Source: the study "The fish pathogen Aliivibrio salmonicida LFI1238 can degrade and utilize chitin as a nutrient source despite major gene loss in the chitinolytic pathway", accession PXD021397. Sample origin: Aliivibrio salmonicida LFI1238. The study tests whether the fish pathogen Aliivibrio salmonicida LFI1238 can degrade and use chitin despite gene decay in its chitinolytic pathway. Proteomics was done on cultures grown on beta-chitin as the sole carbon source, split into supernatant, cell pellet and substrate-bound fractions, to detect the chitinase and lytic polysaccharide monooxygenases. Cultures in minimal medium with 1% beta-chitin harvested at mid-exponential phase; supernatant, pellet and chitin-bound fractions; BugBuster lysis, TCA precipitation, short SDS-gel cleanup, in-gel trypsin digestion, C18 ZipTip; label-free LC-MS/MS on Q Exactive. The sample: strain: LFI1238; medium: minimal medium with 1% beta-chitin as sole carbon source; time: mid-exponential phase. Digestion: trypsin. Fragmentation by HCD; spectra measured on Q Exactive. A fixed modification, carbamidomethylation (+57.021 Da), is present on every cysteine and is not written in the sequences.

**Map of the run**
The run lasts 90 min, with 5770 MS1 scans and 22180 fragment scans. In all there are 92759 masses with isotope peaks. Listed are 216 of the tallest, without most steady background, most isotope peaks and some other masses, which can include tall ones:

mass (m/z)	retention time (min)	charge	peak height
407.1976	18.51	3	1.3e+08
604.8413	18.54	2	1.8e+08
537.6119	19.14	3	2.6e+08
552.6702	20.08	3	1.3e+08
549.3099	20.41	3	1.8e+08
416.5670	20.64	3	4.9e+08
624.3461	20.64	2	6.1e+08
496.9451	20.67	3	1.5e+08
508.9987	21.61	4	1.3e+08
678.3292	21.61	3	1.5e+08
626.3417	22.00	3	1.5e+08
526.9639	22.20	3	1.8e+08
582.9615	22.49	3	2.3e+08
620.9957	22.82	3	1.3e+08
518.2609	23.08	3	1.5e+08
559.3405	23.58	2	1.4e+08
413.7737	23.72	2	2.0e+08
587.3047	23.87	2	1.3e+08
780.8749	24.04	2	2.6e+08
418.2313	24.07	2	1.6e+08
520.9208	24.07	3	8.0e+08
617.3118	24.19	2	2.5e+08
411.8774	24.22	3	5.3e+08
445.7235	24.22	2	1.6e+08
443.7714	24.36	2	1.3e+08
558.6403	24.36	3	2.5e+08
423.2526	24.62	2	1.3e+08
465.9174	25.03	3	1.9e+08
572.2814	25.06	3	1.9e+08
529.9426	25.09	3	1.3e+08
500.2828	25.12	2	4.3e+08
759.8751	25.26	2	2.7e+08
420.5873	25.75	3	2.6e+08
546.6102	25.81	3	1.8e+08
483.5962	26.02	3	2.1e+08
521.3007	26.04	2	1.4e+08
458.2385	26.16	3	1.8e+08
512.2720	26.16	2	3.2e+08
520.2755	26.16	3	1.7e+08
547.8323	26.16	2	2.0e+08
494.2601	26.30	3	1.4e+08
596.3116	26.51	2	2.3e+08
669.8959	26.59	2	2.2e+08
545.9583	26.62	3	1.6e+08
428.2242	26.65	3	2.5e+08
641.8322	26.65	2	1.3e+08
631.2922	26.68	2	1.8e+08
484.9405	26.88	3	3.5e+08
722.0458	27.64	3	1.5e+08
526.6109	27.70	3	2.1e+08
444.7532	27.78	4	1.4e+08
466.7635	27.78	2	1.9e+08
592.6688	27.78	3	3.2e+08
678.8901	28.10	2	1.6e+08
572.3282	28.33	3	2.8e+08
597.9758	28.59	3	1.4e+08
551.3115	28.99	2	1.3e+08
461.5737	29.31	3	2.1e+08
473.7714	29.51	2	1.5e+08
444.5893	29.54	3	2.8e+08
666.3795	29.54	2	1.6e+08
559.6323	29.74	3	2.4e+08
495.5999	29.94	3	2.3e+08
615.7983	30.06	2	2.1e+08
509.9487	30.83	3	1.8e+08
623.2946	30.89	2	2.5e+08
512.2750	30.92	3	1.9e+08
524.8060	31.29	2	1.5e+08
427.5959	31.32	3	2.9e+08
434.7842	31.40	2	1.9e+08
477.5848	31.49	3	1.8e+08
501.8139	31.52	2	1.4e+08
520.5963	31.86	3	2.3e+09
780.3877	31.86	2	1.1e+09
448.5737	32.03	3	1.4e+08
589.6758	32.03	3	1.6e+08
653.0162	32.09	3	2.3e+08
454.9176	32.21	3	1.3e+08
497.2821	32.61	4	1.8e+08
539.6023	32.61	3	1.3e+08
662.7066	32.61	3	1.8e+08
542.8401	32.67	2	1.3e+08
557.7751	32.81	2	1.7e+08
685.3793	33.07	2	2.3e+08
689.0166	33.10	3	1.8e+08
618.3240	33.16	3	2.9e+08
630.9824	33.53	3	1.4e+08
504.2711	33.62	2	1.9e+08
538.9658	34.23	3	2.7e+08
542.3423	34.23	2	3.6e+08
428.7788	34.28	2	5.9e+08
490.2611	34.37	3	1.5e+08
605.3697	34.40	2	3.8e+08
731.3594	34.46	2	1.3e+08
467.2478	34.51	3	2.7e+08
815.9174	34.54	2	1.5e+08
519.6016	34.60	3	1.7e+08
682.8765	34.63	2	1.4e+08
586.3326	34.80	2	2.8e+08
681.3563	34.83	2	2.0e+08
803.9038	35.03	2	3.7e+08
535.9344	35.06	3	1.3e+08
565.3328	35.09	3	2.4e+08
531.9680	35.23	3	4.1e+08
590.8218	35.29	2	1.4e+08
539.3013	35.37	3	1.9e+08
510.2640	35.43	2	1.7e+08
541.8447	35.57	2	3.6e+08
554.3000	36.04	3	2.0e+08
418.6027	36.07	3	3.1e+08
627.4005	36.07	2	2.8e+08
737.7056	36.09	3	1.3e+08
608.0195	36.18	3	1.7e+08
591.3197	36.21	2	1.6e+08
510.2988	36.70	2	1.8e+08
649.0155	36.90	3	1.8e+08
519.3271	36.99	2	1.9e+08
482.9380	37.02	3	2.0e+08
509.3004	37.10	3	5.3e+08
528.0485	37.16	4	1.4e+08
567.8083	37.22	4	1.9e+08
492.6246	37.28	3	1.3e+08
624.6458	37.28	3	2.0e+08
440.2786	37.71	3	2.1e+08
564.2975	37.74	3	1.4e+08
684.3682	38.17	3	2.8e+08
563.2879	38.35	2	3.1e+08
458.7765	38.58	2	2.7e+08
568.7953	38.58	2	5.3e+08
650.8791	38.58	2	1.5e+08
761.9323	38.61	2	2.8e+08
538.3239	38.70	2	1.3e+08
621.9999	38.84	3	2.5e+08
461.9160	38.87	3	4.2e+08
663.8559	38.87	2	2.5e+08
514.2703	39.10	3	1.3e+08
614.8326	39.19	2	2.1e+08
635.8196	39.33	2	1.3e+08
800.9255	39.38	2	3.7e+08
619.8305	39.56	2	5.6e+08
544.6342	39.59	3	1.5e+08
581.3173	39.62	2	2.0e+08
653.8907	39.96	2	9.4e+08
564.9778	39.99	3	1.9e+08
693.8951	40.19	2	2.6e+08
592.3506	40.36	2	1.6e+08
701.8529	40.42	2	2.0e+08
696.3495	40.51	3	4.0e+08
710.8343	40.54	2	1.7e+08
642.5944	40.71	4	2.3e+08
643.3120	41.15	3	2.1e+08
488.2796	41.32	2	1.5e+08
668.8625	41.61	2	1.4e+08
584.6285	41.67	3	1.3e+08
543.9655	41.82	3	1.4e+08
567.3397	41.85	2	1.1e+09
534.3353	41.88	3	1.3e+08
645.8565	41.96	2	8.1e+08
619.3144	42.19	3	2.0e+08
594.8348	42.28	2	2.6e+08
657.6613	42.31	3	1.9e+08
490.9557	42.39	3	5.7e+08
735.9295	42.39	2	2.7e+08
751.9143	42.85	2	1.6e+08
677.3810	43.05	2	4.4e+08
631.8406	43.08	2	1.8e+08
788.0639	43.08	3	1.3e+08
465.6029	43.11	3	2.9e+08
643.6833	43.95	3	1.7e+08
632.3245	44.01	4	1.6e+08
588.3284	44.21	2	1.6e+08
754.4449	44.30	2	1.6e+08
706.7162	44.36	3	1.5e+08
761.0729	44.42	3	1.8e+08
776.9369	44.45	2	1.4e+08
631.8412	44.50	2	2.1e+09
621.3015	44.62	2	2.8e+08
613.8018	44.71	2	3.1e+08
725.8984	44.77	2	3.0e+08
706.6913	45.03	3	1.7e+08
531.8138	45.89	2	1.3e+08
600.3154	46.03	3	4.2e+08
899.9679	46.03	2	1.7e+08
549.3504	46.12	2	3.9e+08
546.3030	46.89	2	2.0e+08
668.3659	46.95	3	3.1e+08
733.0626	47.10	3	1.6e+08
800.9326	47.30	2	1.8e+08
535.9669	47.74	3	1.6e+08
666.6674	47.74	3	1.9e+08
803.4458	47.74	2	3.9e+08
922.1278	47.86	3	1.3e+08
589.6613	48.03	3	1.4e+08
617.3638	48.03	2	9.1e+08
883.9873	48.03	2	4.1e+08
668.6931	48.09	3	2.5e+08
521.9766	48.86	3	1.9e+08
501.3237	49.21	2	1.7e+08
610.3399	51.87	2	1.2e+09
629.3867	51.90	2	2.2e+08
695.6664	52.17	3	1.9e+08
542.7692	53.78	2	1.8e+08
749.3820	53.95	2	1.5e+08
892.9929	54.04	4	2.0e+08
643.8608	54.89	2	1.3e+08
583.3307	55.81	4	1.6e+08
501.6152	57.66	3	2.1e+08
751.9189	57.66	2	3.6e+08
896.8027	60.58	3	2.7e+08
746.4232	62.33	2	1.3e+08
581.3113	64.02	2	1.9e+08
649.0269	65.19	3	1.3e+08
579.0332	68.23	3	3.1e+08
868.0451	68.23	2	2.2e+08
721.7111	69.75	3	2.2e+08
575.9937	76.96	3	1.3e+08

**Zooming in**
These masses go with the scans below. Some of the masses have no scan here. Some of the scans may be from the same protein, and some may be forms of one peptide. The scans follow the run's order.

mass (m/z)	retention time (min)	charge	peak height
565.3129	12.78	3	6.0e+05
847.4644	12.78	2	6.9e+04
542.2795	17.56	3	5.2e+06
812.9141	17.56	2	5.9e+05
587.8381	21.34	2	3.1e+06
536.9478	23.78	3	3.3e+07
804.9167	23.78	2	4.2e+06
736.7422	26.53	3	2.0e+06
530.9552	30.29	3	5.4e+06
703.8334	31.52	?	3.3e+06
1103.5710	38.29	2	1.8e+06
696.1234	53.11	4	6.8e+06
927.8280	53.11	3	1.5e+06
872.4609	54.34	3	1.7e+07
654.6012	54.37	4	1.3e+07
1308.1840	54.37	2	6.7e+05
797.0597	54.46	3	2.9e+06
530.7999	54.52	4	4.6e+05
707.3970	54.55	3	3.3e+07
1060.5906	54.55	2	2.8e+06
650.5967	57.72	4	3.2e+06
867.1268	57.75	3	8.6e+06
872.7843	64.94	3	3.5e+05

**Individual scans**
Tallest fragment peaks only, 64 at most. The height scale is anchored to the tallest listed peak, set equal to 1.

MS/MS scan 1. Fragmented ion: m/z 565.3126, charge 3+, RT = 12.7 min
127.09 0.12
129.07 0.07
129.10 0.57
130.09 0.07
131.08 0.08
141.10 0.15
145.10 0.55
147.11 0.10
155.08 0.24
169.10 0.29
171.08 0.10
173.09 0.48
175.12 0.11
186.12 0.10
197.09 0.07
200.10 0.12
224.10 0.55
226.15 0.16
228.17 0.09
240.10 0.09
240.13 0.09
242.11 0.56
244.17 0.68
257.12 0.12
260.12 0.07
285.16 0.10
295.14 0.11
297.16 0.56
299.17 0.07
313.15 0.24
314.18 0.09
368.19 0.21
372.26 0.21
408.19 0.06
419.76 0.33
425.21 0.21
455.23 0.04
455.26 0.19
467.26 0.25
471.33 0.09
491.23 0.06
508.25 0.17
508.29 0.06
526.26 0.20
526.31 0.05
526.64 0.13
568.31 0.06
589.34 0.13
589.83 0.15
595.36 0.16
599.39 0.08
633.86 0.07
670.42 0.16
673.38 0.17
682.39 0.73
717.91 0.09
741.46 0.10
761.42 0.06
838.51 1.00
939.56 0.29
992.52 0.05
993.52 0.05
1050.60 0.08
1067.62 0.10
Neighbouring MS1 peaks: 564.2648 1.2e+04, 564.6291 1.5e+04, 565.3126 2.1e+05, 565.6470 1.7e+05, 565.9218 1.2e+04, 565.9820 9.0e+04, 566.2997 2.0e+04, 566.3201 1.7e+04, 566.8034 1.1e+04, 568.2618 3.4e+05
Assignment: ATSAPAQQTPAAQVKPK (99%)
Annotated peaks: 838.51 (y8+), 682.39 (y13++), 244.17 (y2+), 129.10 (y1-H2O+), 242.11 (b3-H2O+), 297.16 (int(PAQ)), 145.10 (a2+), 173.09 (b2+), 419.76 (y8++), 169.10 (int(AP)), 939.56 (y9+), 467.26 (int(PAAQV)), 313.15 (b4-H2O+), 155.08 (b2-H2O+), 425.21 (int(PAQQ)), 372.26 (y3+), 368.19 (int(APAQ)), 526.26 (int(PAQQT)), 673.38 (y13-H2O++), 670.42 (y6+), 226.15 (y2-H2O+), 595.36 (int(PAAQVK)), 141.10 (int(AP-CO)), 589.83 (y11-NH3++), 589.34 (y11-H2O++), 200.10 (int(AQ)), 257.12 (int(QQ)), 741.46 (y7+), 1067.62 (y10+), 147.11 (y1+), 228.17 (int(VK)), 240.13 (int(APA)), 717.91 (y14++), 471.33 (y4+), 599.39 (y5+), 1050.60 (y10-NH3+), 260.12 (b3+), 130.09 (y1-NH3+), 633.86 (y12++), 299.17 (int(AQV)), 761.42 (y15++), 455.23 (int(QQTP))

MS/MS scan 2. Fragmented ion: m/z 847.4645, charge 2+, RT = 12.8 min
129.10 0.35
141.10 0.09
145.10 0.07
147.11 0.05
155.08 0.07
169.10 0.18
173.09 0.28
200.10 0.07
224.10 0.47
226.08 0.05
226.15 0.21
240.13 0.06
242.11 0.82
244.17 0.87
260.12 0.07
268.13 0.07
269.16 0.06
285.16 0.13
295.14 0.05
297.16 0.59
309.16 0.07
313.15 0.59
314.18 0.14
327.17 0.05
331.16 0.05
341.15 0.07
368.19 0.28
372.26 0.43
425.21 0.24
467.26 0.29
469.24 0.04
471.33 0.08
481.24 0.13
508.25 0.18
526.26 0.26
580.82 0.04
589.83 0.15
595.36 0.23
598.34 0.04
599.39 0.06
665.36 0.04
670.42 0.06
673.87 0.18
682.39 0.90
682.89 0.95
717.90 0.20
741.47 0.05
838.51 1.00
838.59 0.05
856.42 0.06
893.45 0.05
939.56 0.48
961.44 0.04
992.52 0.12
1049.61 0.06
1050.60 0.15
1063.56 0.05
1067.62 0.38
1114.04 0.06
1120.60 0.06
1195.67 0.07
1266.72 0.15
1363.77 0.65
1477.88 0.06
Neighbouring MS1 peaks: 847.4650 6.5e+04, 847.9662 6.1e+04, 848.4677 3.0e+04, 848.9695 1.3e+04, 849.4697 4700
The same neutral mass as scan 1, at another charge and at about the same time. Recurring here: scan 1's y5+, y6+, y7+, y8+, y9+, y10+, y13++ and y14++.
Assignment: ATSAPAQQTPAAQVKPK (99%)
Annotated peaks: 838.51 (y8+), 682.89 (y13++ isotope), 682.39 (y13++), 244.17 (y2+), 242.11 (b3-H2O+), 1363.77 (y13+), 297.16 (int(PAQ)), 313.15 (b4-H2O+), 939.56 (y9+), 372.26 (y3+), 1067.62 (y10+), 129.10 (y1-H2O+), 467.26 (int(PAAQV)), 173.09 (b2+), 368.19 (int(APAQ)), 526.26 (int(PAQQT)), 425.21 (int(PAQQ)), 595.36 (int(PAAQVK)), 226.15 (y2-H2O+), 717.90 (y14++), 673.87 (y13-NH3++), 169.10 (int(AP)), 1266.72 (y12+), 589.83 (y11-NH3++), 1050.60 (y10-NH3+), 481.24 (b6-H2O+), 141.10 (int(AP-CO)), 471.33 (y4+), 260.12 (b3+), 155.08 (b2-H2O+), 145.10 (a2+), 200.10 (int(AQ)), 309.16 (int(QTP-H2O)), 1195.67 (y11+), 1049.61 (y10-H2O+), 599.39 (y5+), 240.13 (int(APA)), 856.42 (b9+), 670.42 (y6+), 147.11 (y1+), 327.17 (int(QTP)), 741.47 (y7+), 331.16 (b4+), 598.34 (y11++)

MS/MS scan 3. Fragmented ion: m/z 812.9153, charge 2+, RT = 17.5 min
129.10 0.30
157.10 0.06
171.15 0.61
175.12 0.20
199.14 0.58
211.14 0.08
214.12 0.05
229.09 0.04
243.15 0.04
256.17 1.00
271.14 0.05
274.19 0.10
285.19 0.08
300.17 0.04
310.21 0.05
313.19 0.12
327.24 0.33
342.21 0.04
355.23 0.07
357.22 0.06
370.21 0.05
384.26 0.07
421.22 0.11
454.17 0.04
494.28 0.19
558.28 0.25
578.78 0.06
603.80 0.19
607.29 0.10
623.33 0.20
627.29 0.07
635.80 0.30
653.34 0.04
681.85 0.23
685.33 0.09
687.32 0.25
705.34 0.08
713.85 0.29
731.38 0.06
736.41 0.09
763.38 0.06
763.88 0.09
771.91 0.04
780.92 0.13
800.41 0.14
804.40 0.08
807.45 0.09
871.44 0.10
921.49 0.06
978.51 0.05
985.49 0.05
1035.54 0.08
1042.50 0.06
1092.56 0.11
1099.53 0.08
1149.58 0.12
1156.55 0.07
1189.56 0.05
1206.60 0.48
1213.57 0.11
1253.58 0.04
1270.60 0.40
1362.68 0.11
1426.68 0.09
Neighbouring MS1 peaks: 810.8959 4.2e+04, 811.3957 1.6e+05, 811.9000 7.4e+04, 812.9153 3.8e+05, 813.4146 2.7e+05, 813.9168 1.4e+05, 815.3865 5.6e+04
Assignment: VVGVGGGGGNAIEHM[Oxidation]VR (99%)
Annotated peaks: 256.17 (b3+), 171.15 (a2+), 199.14 (b2+), 1206.60 (y13-CH4SO+), 1270.60 (y13+), 327.24 (a4+), 129.10 (int(VG-CO)), 635.80 (y13++), 713.85 (y15++), 558.28 (y4+), 687.32 (y5+), 681.85 (y15-CH4SO++), 623.33 (y5-CH4SO+), 175.12 (y1+), 494.28 (y4-CH4SO+), 603.80 (y13-CH4SO++), 800.41 (y6+), 780.92 (precursor-CH4SO++), 313.19 (int(VGVG)), 1149.58 (y12-CH4SO+), 1362.68 (y15-CH4SO+), 1213.57 (y12+), 1092.56 (y11-CH4SO+), 421.22 (y3+), 274.19 (y2+), 871.44 (y7+), 607.29 (y12++), 736.41 (y6-CH4SO+), 763.88 (y16++ isotope), 685.33 (y14++), 807.45 (y7-CH4SO+), 1426.68 (y15+), 804.40 (precursor-NH3++), 1035.54 (y10-CH4SO+), 1099.53 (y10+), 705.34 (y15-NH3++), 627.29 (y13-NH3++), 355.23 (b4+), 1156.55 (y11+), 763.38 (y16++), 157.10 (int(VG)), 921.49 (y8-CH4SO+), 357.22 (y3-CH4SO+), 578.78 (y11++), 731.38 (y16-CH4SO++), 1042.50 (y9+), 985.49 (y8+), 271.14 (int(GVGG)), 978.51 (y9-CH4SO+), 214.12 (int(GVG)), 229.09 (int(GGN)), 1253.58 (y13-NH3+), 653.34 (y14-CH4SO++)

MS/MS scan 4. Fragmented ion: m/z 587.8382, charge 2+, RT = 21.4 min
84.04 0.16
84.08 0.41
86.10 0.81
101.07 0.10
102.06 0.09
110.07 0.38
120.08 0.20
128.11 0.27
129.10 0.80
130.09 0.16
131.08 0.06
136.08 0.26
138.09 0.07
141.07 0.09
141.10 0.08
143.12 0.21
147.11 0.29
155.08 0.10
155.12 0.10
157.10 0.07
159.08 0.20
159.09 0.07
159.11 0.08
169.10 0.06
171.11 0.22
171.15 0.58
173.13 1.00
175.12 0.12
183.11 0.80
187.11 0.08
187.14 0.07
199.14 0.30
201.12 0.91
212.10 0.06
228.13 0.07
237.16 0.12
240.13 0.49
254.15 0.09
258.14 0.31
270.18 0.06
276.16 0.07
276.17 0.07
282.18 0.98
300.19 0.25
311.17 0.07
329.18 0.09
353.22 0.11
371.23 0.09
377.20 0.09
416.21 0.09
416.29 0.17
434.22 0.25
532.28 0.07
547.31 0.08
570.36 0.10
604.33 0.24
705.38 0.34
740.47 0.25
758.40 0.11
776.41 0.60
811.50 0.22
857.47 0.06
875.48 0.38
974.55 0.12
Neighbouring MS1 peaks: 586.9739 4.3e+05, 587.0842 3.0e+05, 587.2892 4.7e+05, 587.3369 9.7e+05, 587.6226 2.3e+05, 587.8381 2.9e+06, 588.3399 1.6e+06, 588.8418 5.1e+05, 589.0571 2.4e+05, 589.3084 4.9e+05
Assignment: VTVVATGIGTEK (99%)
Annotated peaks: 173.13 (a2+), 282.18 (b3-H2O+), 201.12 (b2+), 86.10 (imm. L/I), 183.11 (b2-H2O+), 129.10 (y1-H2O+), 776.41 (y8+), 171.15 (int(VV-CO)), 84.08 (imm. K-NH3), 875.48 (y9+), 705.38 (y7+), 258.14 (y2-H2O+), 199.14 (int(VV)), 147.11 (y1+), 434.22 (y4+), 300.19 (b3+), 604.33 (y6+), 171.11 (int(VA)), 143.12 (int(VA-CO)), 159.08 (int(TG)), 84.04 (imm. E-H2O), 130.09 (y1-NH3+), 974.55 (y10+), 758.40 (y8-H2O+), 371.23 (int(TVVA)), 329.18 (int(VATG)), 377.20 (y3+), 102.06 (imm. E), 416.21 (y4-H2O+), 141.07 (int(TG-H2O)), 547.31 (y5+), 276.16 (y2+), 228.13 (int(GIG)), 270.18 (int(VVA)), 857.47 (y9-H2O+), 131.08 (int(TG-CO))

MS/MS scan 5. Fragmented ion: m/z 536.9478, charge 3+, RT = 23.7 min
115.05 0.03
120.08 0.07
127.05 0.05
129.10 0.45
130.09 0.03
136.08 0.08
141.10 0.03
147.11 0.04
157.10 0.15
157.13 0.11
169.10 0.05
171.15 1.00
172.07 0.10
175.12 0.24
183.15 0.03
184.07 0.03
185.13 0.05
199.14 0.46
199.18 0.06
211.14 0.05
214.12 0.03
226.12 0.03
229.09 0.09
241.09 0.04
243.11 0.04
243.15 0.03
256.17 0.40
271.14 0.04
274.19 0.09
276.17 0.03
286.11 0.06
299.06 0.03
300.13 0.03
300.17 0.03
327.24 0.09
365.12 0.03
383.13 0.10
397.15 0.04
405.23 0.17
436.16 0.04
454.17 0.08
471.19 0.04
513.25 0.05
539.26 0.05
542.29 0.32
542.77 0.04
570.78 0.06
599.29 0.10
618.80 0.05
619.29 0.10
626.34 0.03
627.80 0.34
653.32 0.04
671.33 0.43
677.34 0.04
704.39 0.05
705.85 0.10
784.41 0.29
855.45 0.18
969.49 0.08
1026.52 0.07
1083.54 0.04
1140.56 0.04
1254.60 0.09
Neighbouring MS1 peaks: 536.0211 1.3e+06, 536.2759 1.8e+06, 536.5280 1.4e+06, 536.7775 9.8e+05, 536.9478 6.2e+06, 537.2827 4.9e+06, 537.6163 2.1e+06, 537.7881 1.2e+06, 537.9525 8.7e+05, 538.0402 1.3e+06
Against scan 3, the neutral mass is about 15.99 Da lighter. The peaks in common include scan 3's b2+, b3+, y1+ and y2+. Moved by the same mass: that scan's y3+ to 405.23, y4+ to 542.29, y5+ to 671.33, y6+ to 784.41, y7+ to 855.45.
Assignment: VVGVGGGGGNAIEHMVR (99%)
Annotated peaks: 171.15 (a2+), 199.14 (b2+), 129.10 (int(VG-CO)), 671.33 (y5+), 256.17 (b3+), 627.80 (y13++), 542.29 (y4+), 784.41 (y6+), 175.12 (y1+), 855.45 (y7+), 405.23 (y3+), 157.10 (int(VG)), 157.13 (int(AI-CO)), 172.07 (int(GN)), 619.29 (y13-NH3++), 599.29 (y12++), 705.85 (y15++), 274.19 (y2+), 1254.60 (y13+), 229.09 (int(GGN)), 969.49 (y8+), 1026.52 (y9+), 570.78 (y11++), 286.11 (int(GGGN)), 618.80 (y13-H2O++), 185.13 (int(AI)), 1083.54 (y10+), 271.14 (int(GVGG)), 653.32 (y5-H2O+), 1140.56 (y11+), 243.11 (int(GNA)), 677.34 (y14++), 214.12 (int(GVG)), 115.05 (int(GG)), 300.13 (int(GGNA))

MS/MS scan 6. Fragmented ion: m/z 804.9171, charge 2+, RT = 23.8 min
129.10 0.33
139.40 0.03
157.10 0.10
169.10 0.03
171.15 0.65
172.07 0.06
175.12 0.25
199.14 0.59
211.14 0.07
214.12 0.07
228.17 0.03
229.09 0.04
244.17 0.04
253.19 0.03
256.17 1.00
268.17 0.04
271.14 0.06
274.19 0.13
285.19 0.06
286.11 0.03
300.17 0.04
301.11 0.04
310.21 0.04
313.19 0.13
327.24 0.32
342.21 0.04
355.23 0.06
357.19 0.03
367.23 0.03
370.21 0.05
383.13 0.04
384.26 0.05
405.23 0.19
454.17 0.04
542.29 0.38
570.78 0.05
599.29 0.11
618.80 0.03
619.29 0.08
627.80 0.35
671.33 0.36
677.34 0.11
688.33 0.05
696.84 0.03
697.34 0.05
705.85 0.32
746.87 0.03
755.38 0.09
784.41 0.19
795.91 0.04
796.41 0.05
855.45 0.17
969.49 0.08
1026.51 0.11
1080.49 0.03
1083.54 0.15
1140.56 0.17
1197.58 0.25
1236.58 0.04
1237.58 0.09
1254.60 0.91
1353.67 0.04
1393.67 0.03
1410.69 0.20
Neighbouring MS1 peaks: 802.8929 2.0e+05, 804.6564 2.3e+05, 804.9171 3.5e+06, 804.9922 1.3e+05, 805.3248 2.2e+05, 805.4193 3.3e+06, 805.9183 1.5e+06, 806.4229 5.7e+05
Same neutral mass as scan 5, in a different charge state and at about the same time. Recurring here: scan 5's y10+, y11+, y11++, y12++, y13+, y13++, y14++ and y15++.
Assignment: VVGVGGGGGNAIEHMVR (99%)
Annotated peaks: 256.17 (b3+), 1254.60 (y13+), 171.15 (a2+), 199.14 (b2+), 542.29 (y4+), 671.33 (y5+), 627.80 (y13++), 129.10 (int(VG-CO)), 327.24 (a4+), 705.85 (y15++), 175.12 (y1+), 1197.58 (y12+), 1410.69 (y15+), 405.23 (y3+), 784.41 (y6+), 1140.56 (y11+), 855.45 (y7+), 1083.54 (y10+), 274.19 (y2+), 313.19 (int(VGVG)), 1026.51 (y9+), 677.34 (y14++), 599.29 (y12++), 157.10 (int(VG)), 755.38 (y16++), 1237.58 (y13-NH3+), 969.49 (y8+), 619.29 (y13-NH3++), 214.12 (int(GVG)), 271.14 (int(GVGG)), 172.07 (int(GN)), 355.23 (b4+), 570.78 (y11++), 796.41 (precursor-NH3++), 697.34 (y15-NH3++), 1236.58 (y13-H2O+), 229.09 (int(GGN)), 795.91 (precursor-H2O++), 1353.67 (y14+), 696.84 (y15-H2O++), 618.80 (y13-H2O++), 228.17 (a3+), 286.11 (int(GGGN)), 1393.67 (y15-NH3+), 746.87 (y16-NH3++)

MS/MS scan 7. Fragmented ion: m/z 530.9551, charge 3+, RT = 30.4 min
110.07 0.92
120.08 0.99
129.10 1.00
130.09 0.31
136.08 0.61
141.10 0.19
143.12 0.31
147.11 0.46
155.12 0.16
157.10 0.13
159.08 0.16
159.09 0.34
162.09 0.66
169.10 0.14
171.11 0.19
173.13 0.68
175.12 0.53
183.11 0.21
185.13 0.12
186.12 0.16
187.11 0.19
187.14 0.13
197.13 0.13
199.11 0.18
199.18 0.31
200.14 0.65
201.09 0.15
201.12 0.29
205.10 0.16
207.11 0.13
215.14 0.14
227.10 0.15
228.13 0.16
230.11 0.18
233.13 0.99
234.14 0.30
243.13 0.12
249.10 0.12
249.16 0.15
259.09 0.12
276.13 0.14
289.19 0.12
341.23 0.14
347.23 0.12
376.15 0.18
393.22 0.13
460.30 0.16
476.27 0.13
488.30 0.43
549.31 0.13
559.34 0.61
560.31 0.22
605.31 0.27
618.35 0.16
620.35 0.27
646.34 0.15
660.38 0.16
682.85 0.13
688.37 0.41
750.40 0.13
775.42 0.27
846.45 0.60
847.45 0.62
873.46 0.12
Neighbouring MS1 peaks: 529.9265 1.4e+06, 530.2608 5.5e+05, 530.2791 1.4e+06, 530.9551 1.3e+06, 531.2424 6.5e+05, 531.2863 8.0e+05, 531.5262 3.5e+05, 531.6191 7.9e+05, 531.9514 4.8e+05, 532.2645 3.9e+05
Assignment: RLAFAEQGIEELSK (99%)
Annotated peaks: 129.10 (y1-H2O+), 120.08 (imm. F), 559.34 (b5+), 147.11 (y1+), 488.30 (b4+), 688.37 (b6+), 130.09 (y1-NH3+), 234.14 (y2+), 775.42 (y7+), 605.31 (y5+), 460.30 (a4+), 660.38 (a6+), 341.23 (b3+), 476.27 (y4+), 347.23 (y3+), 873.46 (b8+)

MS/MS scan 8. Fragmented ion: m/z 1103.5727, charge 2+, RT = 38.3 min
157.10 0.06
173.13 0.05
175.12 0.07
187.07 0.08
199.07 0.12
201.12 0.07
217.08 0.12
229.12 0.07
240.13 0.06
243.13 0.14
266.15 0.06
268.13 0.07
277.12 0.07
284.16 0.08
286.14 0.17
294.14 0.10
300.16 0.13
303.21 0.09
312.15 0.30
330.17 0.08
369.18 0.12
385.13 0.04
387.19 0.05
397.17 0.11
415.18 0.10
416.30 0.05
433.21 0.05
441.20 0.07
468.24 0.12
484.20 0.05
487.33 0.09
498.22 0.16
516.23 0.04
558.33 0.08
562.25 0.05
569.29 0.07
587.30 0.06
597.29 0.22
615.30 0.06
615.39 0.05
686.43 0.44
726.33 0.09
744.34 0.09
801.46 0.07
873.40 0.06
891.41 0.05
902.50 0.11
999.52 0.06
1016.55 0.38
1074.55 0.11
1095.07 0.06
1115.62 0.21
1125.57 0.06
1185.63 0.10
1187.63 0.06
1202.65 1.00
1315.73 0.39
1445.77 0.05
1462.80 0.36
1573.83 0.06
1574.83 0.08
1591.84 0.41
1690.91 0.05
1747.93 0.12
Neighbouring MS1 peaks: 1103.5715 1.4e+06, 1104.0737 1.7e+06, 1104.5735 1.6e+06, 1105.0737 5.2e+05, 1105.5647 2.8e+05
Assignment: ESIEGVEFISVNTDAQALRK (99%)
Annotated peaks: 1202.65 (y11+), 686.43 (y6+), 1591.84 (y14+), 1315.73 (y12+), 1016.55 (y9+), 1462.80 (y13+), 312.15 (b3-H2O+), 597.29 (b6-H2O+), 1115.62 (y10+), 286.14 (int(EGV)), 498.22 (b5-H2O+), 243.13 (int(IE)), 300.16 (int(IEG)), 217.08 (b2+), 199.07 (b2-H2O+), 1747.93 (y16+), 902.50 (y8+), 415.18 (int(EGVE)), 1185.63 (y11-NH3+), 487.33 (y4+), 744.34 (b7+), 303.21 (y2+), 726.33 (b7-H2O+), 1574.83 (y14-H2O+ isotope), 187.07 (int(EG)), 330.17 (b3+), 801.46 (y7+), 268.13 (int(EGV-H2O)), 229.12 (int(VE)), 201.12 (int(SI)), 277.12 (int(EF)), 441.20 (b4-H2O+), 1095.07 (precursor-NH3++), 1573.83 (y14-H2O+), 157.10 (int(GV)), 873.40 (b8-H2O+), 587.30 (a6+), 615.30 (b6+), 999.52 (y9-NH3+), 891.41 (b8+), 615.39 (y5+), 173.13 (int(SI-CO)), 433.21 (int(GVEF)), 1690.91 (y15+), 387.19 (int(SIEG)), 1445.77 (y13-NH3+), 416.30 (y3+), 516.23 (b5+)

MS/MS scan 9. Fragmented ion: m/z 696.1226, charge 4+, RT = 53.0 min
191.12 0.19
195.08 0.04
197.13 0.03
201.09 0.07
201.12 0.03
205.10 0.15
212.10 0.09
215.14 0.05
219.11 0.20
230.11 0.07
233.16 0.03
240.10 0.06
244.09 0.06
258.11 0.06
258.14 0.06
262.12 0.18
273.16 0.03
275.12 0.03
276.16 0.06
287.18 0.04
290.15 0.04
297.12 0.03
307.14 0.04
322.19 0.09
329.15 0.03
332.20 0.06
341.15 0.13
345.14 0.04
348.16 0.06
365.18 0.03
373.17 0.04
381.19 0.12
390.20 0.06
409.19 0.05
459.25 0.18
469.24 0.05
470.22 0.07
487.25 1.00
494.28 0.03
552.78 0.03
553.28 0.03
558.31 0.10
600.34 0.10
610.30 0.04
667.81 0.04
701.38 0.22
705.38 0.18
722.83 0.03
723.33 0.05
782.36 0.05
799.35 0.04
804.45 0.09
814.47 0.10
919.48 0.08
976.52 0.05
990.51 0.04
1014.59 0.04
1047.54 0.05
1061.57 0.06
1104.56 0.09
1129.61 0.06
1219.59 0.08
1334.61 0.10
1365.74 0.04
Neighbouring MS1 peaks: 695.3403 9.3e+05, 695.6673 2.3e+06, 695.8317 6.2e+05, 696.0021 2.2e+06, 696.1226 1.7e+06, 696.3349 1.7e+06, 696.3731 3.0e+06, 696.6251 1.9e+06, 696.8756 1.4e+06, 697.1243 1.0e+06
Assignment: LAFAEQGIEELSKHVDSLITIPNEK (99%)
Annotated peaks: 487.25 (y4+), 701.38 (y6+), 341.15 (int(PNE)), 814.47 (y7+), 600.34 (y5+), 470.22 (y4-NH3+), 332.20 (b3+), 276.16 (y2+), 258.14 (y2-H2O+), 1061.57 (y19++), 1129.61 (y10+), 390.20 (y3+), 348.16 (int(FAE)), 976.52 (y17++), 469.24 (y4-H2O+), 1014.59 (y9+), 373.17 (y3-NH3+), 290.15 (int(AFA)), 1365.74 (y12+), 329.15 (int(AEQ))

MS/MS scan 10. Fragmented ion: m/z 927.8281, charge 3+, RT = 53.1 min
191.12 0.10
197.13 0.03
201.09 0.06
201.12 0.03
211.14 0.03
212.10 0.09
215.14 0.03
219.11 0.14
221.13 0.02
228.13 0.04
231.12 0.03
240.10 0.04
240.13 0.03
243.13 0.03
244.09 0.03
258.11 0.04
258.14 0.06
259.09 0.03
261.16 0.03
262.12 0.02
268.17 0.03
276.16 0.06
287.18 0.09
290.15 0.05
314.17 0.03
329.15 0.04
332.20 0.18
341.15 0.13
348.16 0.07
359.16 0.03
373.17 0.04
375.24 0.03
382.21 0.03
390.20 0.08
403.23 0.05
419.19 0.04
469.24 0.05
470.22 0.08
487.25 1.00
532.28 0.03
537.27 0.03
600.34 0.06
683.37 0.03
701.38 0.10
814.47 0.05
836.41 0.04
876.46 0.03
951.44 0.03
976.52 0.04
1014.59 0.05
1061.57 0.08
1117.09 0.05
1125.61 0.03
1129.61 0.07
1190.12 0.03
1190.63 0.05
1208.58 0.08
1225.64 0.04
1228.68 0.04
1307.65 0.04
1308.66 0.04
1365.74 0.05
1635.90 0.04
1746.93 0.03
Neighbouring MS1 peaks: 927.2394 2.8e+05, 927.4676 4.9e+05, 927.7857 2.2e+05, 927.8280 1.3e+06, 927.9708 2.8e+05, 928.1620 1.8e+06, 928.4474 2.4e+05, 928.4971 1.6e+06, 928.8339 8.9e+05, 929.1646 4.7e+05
The same neutral mass as scan 9, at another charge and at about the same time. The peaks in common include that scan's y5+, y6+, y7+, y9+, y10+, y12+, y17++ and y19++.
Assignment: LAFAEQGIEELSKHVDSLITIPNEK (99%)
Annotated peaks: 487.25 (y4+), 332.20 (b3+), 219.11 (int(AF)), 341.15 (int(PNE)), 191.12 (int(AF-CO)), 701.38 (y6+), 212.10 (int(PN)), 470.22 (y4-NH3+), 390.20 (y3+), 1061.57 (y19++), 1129.61 (y10+), 348.16 (int(FAE)), 276.16 (y2+), 600.34 (y5+), 258.14 (y2-H2O+), 201.09 (int(AE)), 1365.74 (y12+), 469.24 (y4-H2O+), 814.47 (y7+), 1190.63 (y21++ isotope), 1014.59 (y9+), 1117.09 (y20-NH3++), 403.23 (b4+), 290.15 (int(AFA)), 373.17 (y3-NH3+), 240.10 (int(EQ-H2O)), 976.52 (y17++), 329.15 (int(AEQ)), 419.19 (int(AFAE)), 1228.68 (y11+), 1225.64 (y22++), 258.11 (int(EQ)), 375.24 (a4+), 1190.12 (y21++), 532.28 (b5+), 215.14 (int(IT)), 244.09 (int(NE)), 201.12 (int(LS)), 211.14 (int(IP)), 683.37 (y12++), 259.09 (int(EE)), 1125.61 (y20++), 243.13 (int(IE)), 197.13 (int(IT-H2O))
Probable second peptide in the scan: ATINFVGSIDGELFEGGK, charge 2, m/z 927.47; its peaks: 261.16 (y3+), 537.27 (y5+), 836.41 (y8+), 951.44 (y9+), 1208.58 (y12+), 1307.65 (y13+)

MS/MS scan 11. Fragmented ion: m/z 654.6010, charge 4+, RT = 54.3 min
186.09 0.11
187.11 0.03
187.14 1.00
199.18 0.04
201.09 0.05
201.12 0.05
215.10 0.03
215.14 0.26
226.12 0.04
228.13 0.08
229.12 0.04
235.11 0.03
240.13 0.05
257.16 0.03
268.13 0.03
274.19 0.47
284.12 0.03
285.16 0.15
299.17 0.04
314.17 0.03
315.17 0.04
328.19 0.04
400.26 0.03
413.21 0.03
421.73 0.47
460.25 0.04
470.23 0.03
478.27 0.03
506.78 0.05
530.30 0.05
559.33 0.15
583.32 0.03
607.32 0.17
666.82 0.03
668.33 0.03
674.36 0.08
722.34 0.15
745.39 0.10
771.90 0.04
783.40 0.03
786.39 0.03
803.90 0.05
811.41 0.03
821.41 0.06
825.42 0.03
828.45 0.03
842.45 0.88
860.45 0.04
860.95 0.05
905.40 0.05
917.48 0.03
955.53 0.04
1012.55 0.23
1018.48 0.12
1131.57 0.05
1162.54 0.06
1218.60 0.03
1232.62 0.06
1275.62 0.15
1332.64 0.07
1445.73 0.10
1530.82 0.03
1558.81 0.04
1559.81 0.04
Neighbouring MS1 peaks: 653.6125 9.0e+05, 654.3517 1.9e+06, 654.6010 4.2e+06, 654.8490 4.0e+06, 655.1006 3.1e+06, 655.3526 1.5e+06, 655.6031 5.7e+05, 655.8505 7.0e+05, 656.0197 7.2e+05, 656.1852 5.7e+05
Assignment: NAVQGIAELITRPGM[Oxidation]INVDFADVR (90%)
Annotated peaks: 274.19 (y2+), 607.32 (y5+), 285.16 (b3+), 722.34 (y6+), 186.09 (b2+), 821.41 (y7+), 803.90 (y14++), 860.95 (y15++ isotope), 299.17 (int(AVQ)), 771.90 (y14-CH4SO++), 460.25 (y4+), 860.45 (y15++), 783.40 (b8+), 268.13 (b3-NH3+), 257.16 (a3+), 413.21 (b4+), 828.45 (y15-CH4SO++), 583.32 (b6+), 314.17 (int(IAE)), 470.23 (b5+)
Probable second peptide in the scan: HGVLAEFGVEMIGATADAIDKAEDR, charge 4, m/z 654.57; its peaks: 811.41 (b8+), 1275.62 (y12+), 1332.64 (y13+), 1445.73 (y14+)

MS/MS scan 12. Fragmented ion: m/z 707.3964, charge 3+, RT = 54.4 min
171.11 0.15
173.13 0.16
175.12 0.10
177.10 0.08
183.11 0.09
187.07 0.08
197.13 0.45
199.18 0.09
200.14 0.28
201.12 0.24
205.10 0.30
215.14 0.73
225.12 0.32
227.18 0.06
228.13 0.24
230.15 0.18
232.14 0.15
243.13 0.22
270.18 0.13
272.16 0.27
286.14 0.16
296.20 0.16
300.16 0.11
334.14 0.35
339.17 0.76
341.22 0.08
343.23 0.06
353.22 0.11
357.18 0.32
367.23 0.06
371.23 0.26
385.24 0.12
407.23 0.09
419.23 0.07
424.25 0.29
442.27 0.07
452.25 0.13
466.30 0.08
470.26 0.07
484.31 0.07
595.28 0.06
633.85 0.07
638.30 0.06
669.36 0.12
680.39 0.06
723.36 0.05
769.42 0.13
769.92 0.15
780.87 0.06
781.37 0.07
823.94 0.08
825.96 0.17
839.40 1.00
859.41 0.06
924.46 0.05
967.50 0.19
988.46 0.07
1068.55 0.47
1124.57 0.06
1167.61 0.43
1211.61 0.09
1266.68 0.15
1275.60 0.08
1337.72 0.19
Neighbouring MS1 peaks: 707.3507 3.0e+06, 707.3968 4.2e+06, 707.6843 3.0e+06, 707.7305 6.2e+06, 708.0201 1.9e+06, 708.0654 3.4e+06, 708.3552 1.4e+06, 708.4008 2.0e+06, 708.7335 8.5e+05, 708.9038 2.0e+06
Assignment: ELNILTVAVVTKPFSFEGR (99%)
Annotated peaks: 839.40 (y7+), 339.17 (b3-H2O+), 215.14 (a2+), 1068.55 (y9+), 1167.61 (y10+), 357.18 (b3+), 225.12 (b2-H2O+), 200.14 (int(LN-CO)), 272.16 (int(TVA)), 371.23 (int(TVAV)), 228.13 (int(LN)), 201.12 (int(TV)), 243.13 (b2+), 967.50 (y8+), 1337.72 (y12+), 230.15 (int(TK)), 825.96 (y15++), 173.13 (int(TV-CO)), 769.92 (y14++ isotope), 1266.68 (y11+), 171.11 (int(VA)), 232.14 (y2+), 769.42 (y14++), 452.25 (b4-H2O+), 270.18 (int(VAV)), 385.24 (int(LTVA)), 669.36 (y12++), 175.12 (y1+), 183.11 (int(TV-H2O)), 199.18 (int(IL-CO)), 341.22 (int(LNI)), 187.07 (int(EG)), 470.26 (b4+), 442.27 (a4+), 633.85 (y11++), 227.18 (int(IL)), 595.28 (y5+)
Probable second peptide in the scan: FGEIIDGLSSLEDFKM[Oxidation]FR, charge 3, m/z 707.35; its peaks: 205.10 (b2+), 334.14 (b3+), 859.41 (y6+), 988.46 (y7+), 1275.60 (y10+)

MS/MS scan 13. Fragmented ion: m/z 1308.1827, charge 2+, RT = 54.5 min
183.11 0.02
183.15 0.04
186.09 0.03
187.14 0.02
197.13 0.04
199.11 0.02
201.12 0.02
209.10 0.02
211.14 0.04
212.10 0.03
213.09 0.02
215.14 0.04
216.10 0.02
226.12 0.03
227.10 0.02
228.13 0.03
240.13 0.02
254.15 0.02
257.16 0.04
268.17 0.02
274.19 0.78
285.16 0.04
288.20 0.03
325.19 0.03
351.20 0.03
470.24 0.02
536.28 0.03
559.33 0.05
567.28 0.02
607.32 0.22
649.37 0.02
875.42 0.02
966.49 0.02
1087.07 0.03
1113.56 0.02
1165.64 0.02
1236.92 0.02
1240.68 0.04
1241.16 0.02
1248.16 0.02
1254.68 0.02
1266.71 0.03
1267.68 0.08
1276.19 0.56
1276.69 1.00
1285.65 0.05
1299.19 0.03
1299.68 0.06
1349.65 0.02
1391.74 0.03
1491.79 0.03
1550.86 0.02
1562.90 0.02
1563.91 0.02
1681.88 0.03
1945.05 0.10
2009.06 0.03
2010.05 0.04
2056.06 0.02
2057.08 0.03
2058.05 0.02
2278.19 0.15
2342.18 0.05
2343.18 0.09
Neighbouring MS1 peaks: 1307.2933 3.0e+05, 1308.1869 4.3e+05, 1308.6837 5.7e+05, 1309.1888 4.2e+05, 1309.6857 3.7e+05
Same neutral mass as scan 11, at another charge and at about the same time. Recurring here: that scan's b2+, b3+, b5+, y2+ and y5+.
Assignment: NAVQGIAELITRPGM[Oxidation]INVDFADVR (90%)
Annotated peaks: 1276.69 (precursor-CH4SO++ isotope), 274.19 (y2+), 1276.19 (precursor-CH4SO++), 607.32 (y5+), 2278.19 (b22-CH4SO+), 1945.05 (b19-CH4SO+), 2343.18 (b22+ isotope), 1299.68 (precursor-NH3++), 2342.18 (b22+), 1285.65 (y12-CH4SO+), 2010.05 (b19+ isotope), 285.16 (b3+), 257.16 (a3+), 1299.19 (precursor-H2O++), 1266.71 (b12+), 2009.06 (b19+), 186.09 (b2+), 470.24 (b5+), 1349.65 (y12+)

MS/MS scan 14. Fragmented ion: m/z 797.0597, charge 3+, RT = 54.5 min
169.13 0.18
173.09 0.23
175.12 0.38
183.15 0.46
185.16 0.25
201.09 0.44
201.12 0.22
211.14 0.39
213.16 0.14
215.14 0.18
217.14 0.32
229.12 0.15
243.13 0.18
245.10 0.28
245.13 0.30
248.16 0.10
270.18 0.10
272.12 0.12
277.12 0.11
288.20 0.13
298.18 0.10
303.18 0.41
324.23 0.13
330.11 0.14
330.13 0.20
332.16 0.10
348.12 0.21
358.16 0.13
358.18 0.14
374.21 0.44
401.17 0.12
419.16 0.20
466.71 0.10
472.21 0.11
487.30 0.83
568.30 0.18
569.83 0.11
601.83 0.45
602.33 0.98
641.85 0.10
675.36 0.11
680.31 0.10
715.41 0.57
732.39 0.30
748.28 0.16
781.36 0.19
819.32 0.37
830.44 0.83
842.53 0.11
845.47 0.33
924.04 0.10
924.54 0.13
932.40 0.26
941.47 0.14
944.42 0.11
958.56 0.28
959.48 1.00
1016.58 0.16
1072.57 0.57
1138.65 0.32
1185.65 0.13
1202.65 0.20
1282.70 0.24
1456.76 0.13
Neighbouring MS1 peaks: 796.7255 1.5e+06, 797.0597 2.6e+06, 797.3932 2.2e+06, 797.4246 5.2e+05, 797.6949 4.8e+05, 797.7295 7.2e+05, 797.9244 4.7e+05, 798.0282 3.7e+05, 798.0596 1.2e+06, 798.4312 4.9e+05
Assignment: AEEAAEM[Oxidation]AISSPLLEDIDLAGAR isolated at M+1 (99%)
Annotated peaks: 959.48 (y9+), 602.33 (y6+), 487.30 (y5+), 830.44 (y8+), 1072.57 (y10+), 715.41 (y7+), 183.15 (int(PL-CO)), 374.21 (y4+), 201.09 (b2+), 303.18 (y3+), 211.14 (int(PL)), 175.12 (y1+), 819.32 (b8+), 932.40 (b9+), 1282.70 (y12+), 173.09 (a2+), 201.12 (int(IS)), 348.12 (int(AEM[Oxidation])), 330.13 (b3+), 419.16 (int(AAEM[Oxidation])), 243.13 (int(LE)), 215.14 (int(LE-CO)), 568.30 (int(PLLED)), 748.28 (b7+), 229.12 (int(DI)), 330.11 (int(AEM[Oxidation]-H2O)), 941.47 (y9-H2O+), 1456.76 (y14+), 1185.65 (y11+), 324.23 (int(PLL)), 358.16 (int(LED)), 272.12 (int(EAA)), 401.17 (b4+), 472.21 (b5+), 641.85 (y12++), 332.16 (int(M[Oxidation]AI)), 298.18 (int(SPL))

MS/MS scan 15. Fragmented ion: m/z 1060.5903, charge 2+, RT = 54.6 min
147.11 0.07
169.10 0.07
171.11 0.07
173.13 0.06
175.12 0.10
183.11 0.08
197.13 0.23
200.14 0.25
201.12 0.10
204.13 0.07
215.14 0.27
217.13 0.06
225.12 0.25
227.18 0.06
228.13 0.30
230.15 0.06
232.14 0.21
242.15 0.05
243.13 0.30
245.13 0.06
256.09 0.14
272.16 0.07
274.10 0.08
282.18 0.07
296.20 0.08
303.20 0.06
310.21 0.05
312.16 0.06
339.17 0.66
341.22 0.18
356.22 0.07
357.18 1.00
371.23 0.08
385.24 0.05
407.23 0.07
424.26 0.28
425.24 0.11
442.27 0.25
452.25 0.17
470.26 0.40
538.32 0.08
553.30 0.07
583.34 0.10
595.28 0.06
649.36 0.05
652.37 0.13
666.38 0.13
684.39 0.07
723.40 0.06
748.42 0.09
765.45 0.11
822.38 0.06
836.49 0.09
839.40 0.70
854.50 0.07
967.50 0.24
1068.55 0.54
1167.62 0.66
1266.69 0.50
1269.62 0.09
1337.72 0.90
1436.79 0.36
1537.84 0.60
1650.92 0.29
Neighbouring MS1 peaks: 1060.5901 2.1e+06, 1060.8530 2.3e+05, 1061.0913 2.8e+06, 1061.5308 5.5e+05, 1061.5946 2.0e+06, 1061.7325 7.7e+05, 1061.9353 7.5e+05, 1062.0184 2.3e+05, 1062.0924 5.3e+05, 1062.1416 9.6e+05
The same neutral mass as scan 12, in a different charge state and at about the same time. Shared peaks include scan 12's y2+, y5+, y7+, y8+, y9+, y10+, y11+ and y12+.
Assignment: ELNILTVAVVTKPFSFEGR (99%)
Annotated peaks: 357.18 (b3+), 1337.72 (y12+), 839.40 (y7+), 1167.62 (y10+), 339.17 (b3-H2O+), 1537.84 (y14+), 1068.55 (y9+), 1266.69 (y11+), 470.26 (b4+), 1436.79 (y13+), 243.13 (b2+), 228.13 (int(LN)), 1650.92 (y15+), 215.14 (a2+), 225.12 (b2-H2O+), 200.14 (int(LN-CO)), 442.27 (a4+), 967.50 (y8+), 232.14 (y2+), 341.22 (int(LNI)), 452.25 (b4-H2O+), 666.38 (b6-H2O+), 765.45 (b7-H2O+), 201.12 (int(TV)), 175.12 (y1+), 583.34 (b5+), 836.49 (b8-H2O+), 183.11 (int(TV-H2O)), 371.23 (int(TVAV)), 684.39 (b6+), 272.16 (int(TVA)), 171.11 (int(VA)), 854.50 (b8+), 173.13 (int(TV-CO)), 230.15 (int(TK)), 217.13 (int(PF-CO)), 245.13 (int(PF)), 822.38 (y7-NH3+), 227.18 (int(IL)), 595.28 (y5+), 385.24 (int(LTVA))

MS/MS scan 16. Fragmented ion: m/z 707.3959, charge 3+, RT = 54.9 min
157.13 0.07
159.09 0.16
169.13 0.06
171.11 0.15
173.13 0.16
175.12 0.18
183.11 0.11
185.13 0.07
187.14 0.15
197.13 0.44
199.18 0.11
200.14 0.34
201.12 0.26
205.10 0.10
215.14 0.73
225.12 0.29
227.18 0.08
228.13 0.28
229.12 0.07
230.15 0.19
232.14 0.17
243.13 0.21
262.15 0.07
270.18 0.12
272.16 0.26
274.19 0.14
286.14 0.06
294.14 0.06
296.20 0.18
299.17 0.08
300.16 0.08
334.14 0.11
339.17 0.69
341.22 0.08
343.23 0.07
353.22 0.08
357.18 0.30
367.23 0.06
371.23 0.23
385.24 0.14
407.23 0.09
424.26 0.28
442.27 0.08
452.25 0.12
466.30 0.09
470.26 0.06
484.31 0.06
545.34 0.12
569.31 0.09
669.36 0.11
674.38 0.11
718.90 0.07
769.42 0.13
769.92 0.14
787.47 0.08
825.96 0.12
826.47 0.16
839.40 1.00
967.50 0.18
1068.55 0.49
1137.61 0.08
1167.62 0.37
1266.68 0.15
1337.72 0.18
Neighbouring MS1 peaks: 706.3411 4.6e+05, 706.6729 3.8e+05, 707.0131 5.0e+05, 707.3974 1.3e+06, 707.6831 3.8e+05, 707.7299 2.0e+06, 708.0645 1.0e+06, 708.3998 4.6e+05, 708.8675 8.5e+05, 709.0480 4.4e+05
Same neutral mass as scan 15, in a different charge state and at about the same time. The peaks in common include scan 15's y1+, y2+, y7+, y8+, y9+, y10+, y11+ and y12+.
Assignment: ELNILTVAVVTKPFSFEGR (99%)
Annotated peaks: 839.40 (y7+), 215.14 (a2+), 339.17 (b3-H2O+), 1068.55 (y9+), 1167.62 (y10+), 200.14 (int(LN-CO)), 357.18 (b3+), 225.12 (b2-H2O+), 228.13 (int(LN)), 201.12 (int(TV)), 272.16 (int(TVA)), 371.23 (int(TVAV)), 243.13 (b2+), 230.15 (int(TK)), 1337.72 (y12+), 175.12 (y1+), 967.50 (y8+), 232.14 (y2+), 826.47 (y15++ isotope), 173.13 (int(TV-CO)), 1266.68 (y11+), 171.11 (int(VA)), 385.24 (int(LTVA)), 769.92 (y14++ isotope), 769.42 (y14++), 825.96 (y15++), 270.18 (int(VAV)), 452.25 (b4-H2O+), 199.18 (int(IL-CO)), 334.14 (int(FEG)), 669.36 (y12++), 183.11 (int(TV-H2O)), 341.22 (int(LNI)), 442.27 (a4+), 227.18 (int(IL)), 718.90 (y13++), 470.26 (b4+)

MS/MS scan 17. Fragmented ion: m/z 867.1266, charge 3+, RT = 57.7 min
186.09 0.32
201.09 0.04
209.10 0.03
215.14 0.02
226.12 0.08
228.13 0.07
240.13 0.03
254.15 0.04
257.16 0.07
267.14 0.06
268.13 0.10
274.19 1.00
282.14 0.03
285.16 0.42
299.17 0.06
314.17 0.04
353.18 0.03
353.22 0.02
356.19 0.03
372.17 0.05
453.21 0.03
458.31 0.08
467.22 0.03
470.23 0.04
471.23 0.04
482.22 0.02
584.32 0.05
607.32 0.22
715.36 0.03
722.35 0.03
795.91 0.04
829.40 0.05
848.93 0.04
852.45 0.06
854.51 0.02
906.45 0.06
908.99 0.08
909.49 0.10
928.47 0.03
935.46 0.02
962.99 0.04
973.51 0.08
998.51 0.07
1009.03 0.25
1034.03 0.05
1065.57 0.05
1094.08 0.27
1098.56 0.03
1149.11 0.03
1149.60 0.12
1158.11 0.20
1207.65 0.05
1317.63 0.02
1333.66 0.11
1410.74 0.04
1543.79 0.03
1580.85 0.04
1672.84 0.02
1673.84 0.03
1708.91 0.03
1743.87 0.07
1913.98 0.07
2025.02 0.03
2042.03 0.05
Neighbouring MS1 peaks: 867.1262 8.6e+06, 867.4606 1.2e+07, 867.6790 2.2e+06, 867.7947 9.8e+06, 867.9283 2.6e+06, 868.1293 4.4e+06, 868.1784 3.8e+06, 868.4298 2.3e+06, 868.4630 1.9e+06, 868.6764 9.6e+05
Against scan 13, the neutral mass is about 15.99 Da lighter. Recurring here: that scan's b2+, b3+, b5+, y2+ and y5+. Moved by the same mass: that scan's y12+ to 1333.66.
Assignment: NAVQGIAELITRPGMINVDFADVR (99%)
Annotated peaks: 274.19 (y2+), 285.16 (b3+), 186.09 (b2+), 1094.08 (y20++), 1009.03 (y18++), 607.32 (y5+), 1158.11 (y21++), 1149.60 (y21-NH3++), 1333.66 (y12+), 909.49 (y16++ isotope), 268.13 (b3-NH3+), 908.99 (y16++), 973.51 (y17++), 228.13 (int(VQ)), 257.16 (a3+), 267.14 (b3-H2O+), 299.17 (int(AVQ)), 852.45 (y15++), 1065.57 (y19++), 1207.65 (y22++), 470.23 (b5+), 795.91 (y14++), 201.09 (int(AE)), 314.17 (int(IAE)), 1149.11 (y21-H2O++), 453.21 (b5-NH3+), 356.19 (int(AVQG)), 722.35 (y6+), 935.46 (y8+), 215.14 (int(IT))
Probable second peptide in the scan: AHYVLMNVESEQAAIDELETAFRYNDAVLR, charge 4, m/z 867.68; its peaks: 209.10 (b2+), 372.17 (b3+), 458.31 (y4+), 471.23 (b4+), 584.32 (b5+), 715.36 (b6+), 829.40 (b7+), 928.47 (b8+)

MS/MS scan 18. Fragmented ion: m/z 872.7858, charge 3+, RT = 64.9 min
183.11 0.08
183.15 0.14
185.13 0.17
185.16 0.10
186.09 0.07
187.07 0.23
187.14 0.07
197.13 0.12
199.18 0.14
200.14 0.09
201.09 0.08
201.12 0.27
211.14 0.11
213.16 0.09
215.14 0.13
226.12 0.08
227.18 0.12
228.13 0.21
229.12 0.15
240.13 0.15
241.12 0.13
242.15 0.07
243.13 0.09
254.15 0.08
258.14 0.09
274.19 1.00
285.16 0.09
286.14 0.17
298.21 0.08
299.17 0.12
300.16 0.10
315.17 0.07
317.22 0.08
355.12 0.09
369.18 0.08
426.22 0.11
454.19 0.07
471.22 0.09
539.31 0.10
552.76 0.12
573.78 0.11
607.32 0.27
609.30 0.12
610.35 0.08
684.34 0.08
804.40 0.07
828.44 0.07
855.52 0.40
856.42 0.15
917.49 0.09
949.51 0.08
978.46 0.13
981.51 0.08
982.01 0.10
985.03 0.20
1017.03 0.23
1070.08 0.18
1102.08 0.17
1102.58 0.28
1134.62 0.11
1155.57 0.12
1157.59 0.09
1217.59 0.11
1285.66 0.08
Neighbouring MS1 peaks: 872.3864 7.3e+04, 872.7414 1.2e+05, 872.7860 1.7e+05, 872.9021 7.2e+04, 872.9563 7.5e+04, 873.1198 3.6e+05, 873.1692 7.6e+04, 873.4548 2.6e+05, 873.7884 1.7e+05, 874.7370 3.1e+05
Against scan 13, this peptide measures about 0.98 Da heavier. Recurring here: that scan's y2+ and y5+. Shifted by that mass: that scan's b2+ to 187.07, b3+ to 286.14, b5+ to 471.22.
Assignment: N[Deamidated]AVQGIAELITRPGM[Oxidation]INVDFADVR (75%) / NAVQ[Deamidated]GIAELITRPGM[Oxidation]INVDFADVR (10%)
Annotated peaks (top candidate): 274.19 (y2+), 1102.58 (y20++ isotope), 607.32 (y5+), 1017.03 (y18++), 187.07 (b2+), 985.03 (y18-CH4SO++), 1070.08 (y20-CH4SO++), 1102.08 (y20++), 286.14 (b3+), 299.17 (int(AVQ)), 982.01 (y17++ isotope), 285.16 (int(VQG)), 258.14 (a3+), 1157.59 (y21-NH3++), 471.22 (b5+), 1285.66 (y12-CH4SO+), 981.51 (y17++), 949.51 (y17-CH4SO++), 454.19 (b5-NH3+), 242.15 (int(GIA))

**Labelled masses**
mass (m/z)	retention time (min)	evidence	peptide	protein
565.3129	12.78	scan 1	ATSAPAQQTPAAQVKPK	ftsZ
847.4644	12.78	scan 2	ATSAPAQQTPAAQVKPK	ftsZ
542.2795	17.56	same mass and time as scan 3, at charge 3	VVGVGGGGGNAIEHM[Oxidation]VR	ftsZ
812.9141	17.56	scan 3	VVGVGGGGGNAIEHM[Oxidation]VR	ftsZ
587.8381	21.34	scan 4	VTVVATGIGTEK	ftsZ
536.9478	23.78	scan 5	VVGVGGGGGNAIEHMVR	ftsZ
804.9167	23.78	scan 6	VVGVGGGGGNAIEHMVR	ftsZ
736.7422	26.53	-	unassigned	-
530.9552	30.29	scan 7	RLAFAEQGIEELSK	ftsZ
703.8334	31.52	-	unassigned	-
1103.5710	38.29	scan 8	ESIEGVEFISVNTDAQALRK	ftsZ
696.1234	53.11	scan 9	LAFAEQGIEELSKHVDSLITIPNEK	ftsZ
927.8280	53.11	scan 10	LAFAEQGIEELSKHVDSLITIPNEK	ftsZ
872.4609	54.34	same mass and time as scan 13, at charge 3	NAVQGIAELITRPGM[Oxidation]INVDFADVR	ftsZ
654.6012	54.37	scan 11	NAVQGIAELITRPGM[Oxidation]INVDFADVR	ftsZ
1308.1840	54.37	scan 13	NAVQGIAELITRPGM[Oxidation]INVDFADVR	ftsZ
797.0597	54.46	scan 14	AEEAAEM[Oxidation]AISSPLLEDIDLAGAR isolated at M+1	ftsZ
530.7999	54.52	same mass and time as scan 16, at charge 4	ELNILTVAVVTKPFSFEGR	ftsZ
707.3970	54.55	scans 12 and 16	ELNILTVAVVTKPFSFEGR	ftsZ
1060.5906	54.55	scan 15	ELNILTVAVVTKPFSFEGR	ftsZ
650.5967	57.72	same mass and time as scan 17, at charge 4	NAVQGIAELITRPGMINVDFADVR	ftsZ
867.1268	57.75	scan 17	NAVQGIAELITRPGMINVDFADVR	ftsZ
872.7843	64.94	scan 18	N[Deamidated]AVQGIAELITRPGM[Oxidation]INVDFADVR (site uncertain)	ftsZ

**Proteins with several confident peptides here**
- Scans 1, 2, 3, 4, 5, 6, 7, 8, 9, 10, 11, 12, 13, 14, 15, 16, 17 and 18: 9 peptides of Cell division protein FtsZ (ftsZ, B6ELH1). These scans cover residues 16-52, 123-141, 143-168, 192-215, 237-259, 309-320 and 331-347 of its 411 residues.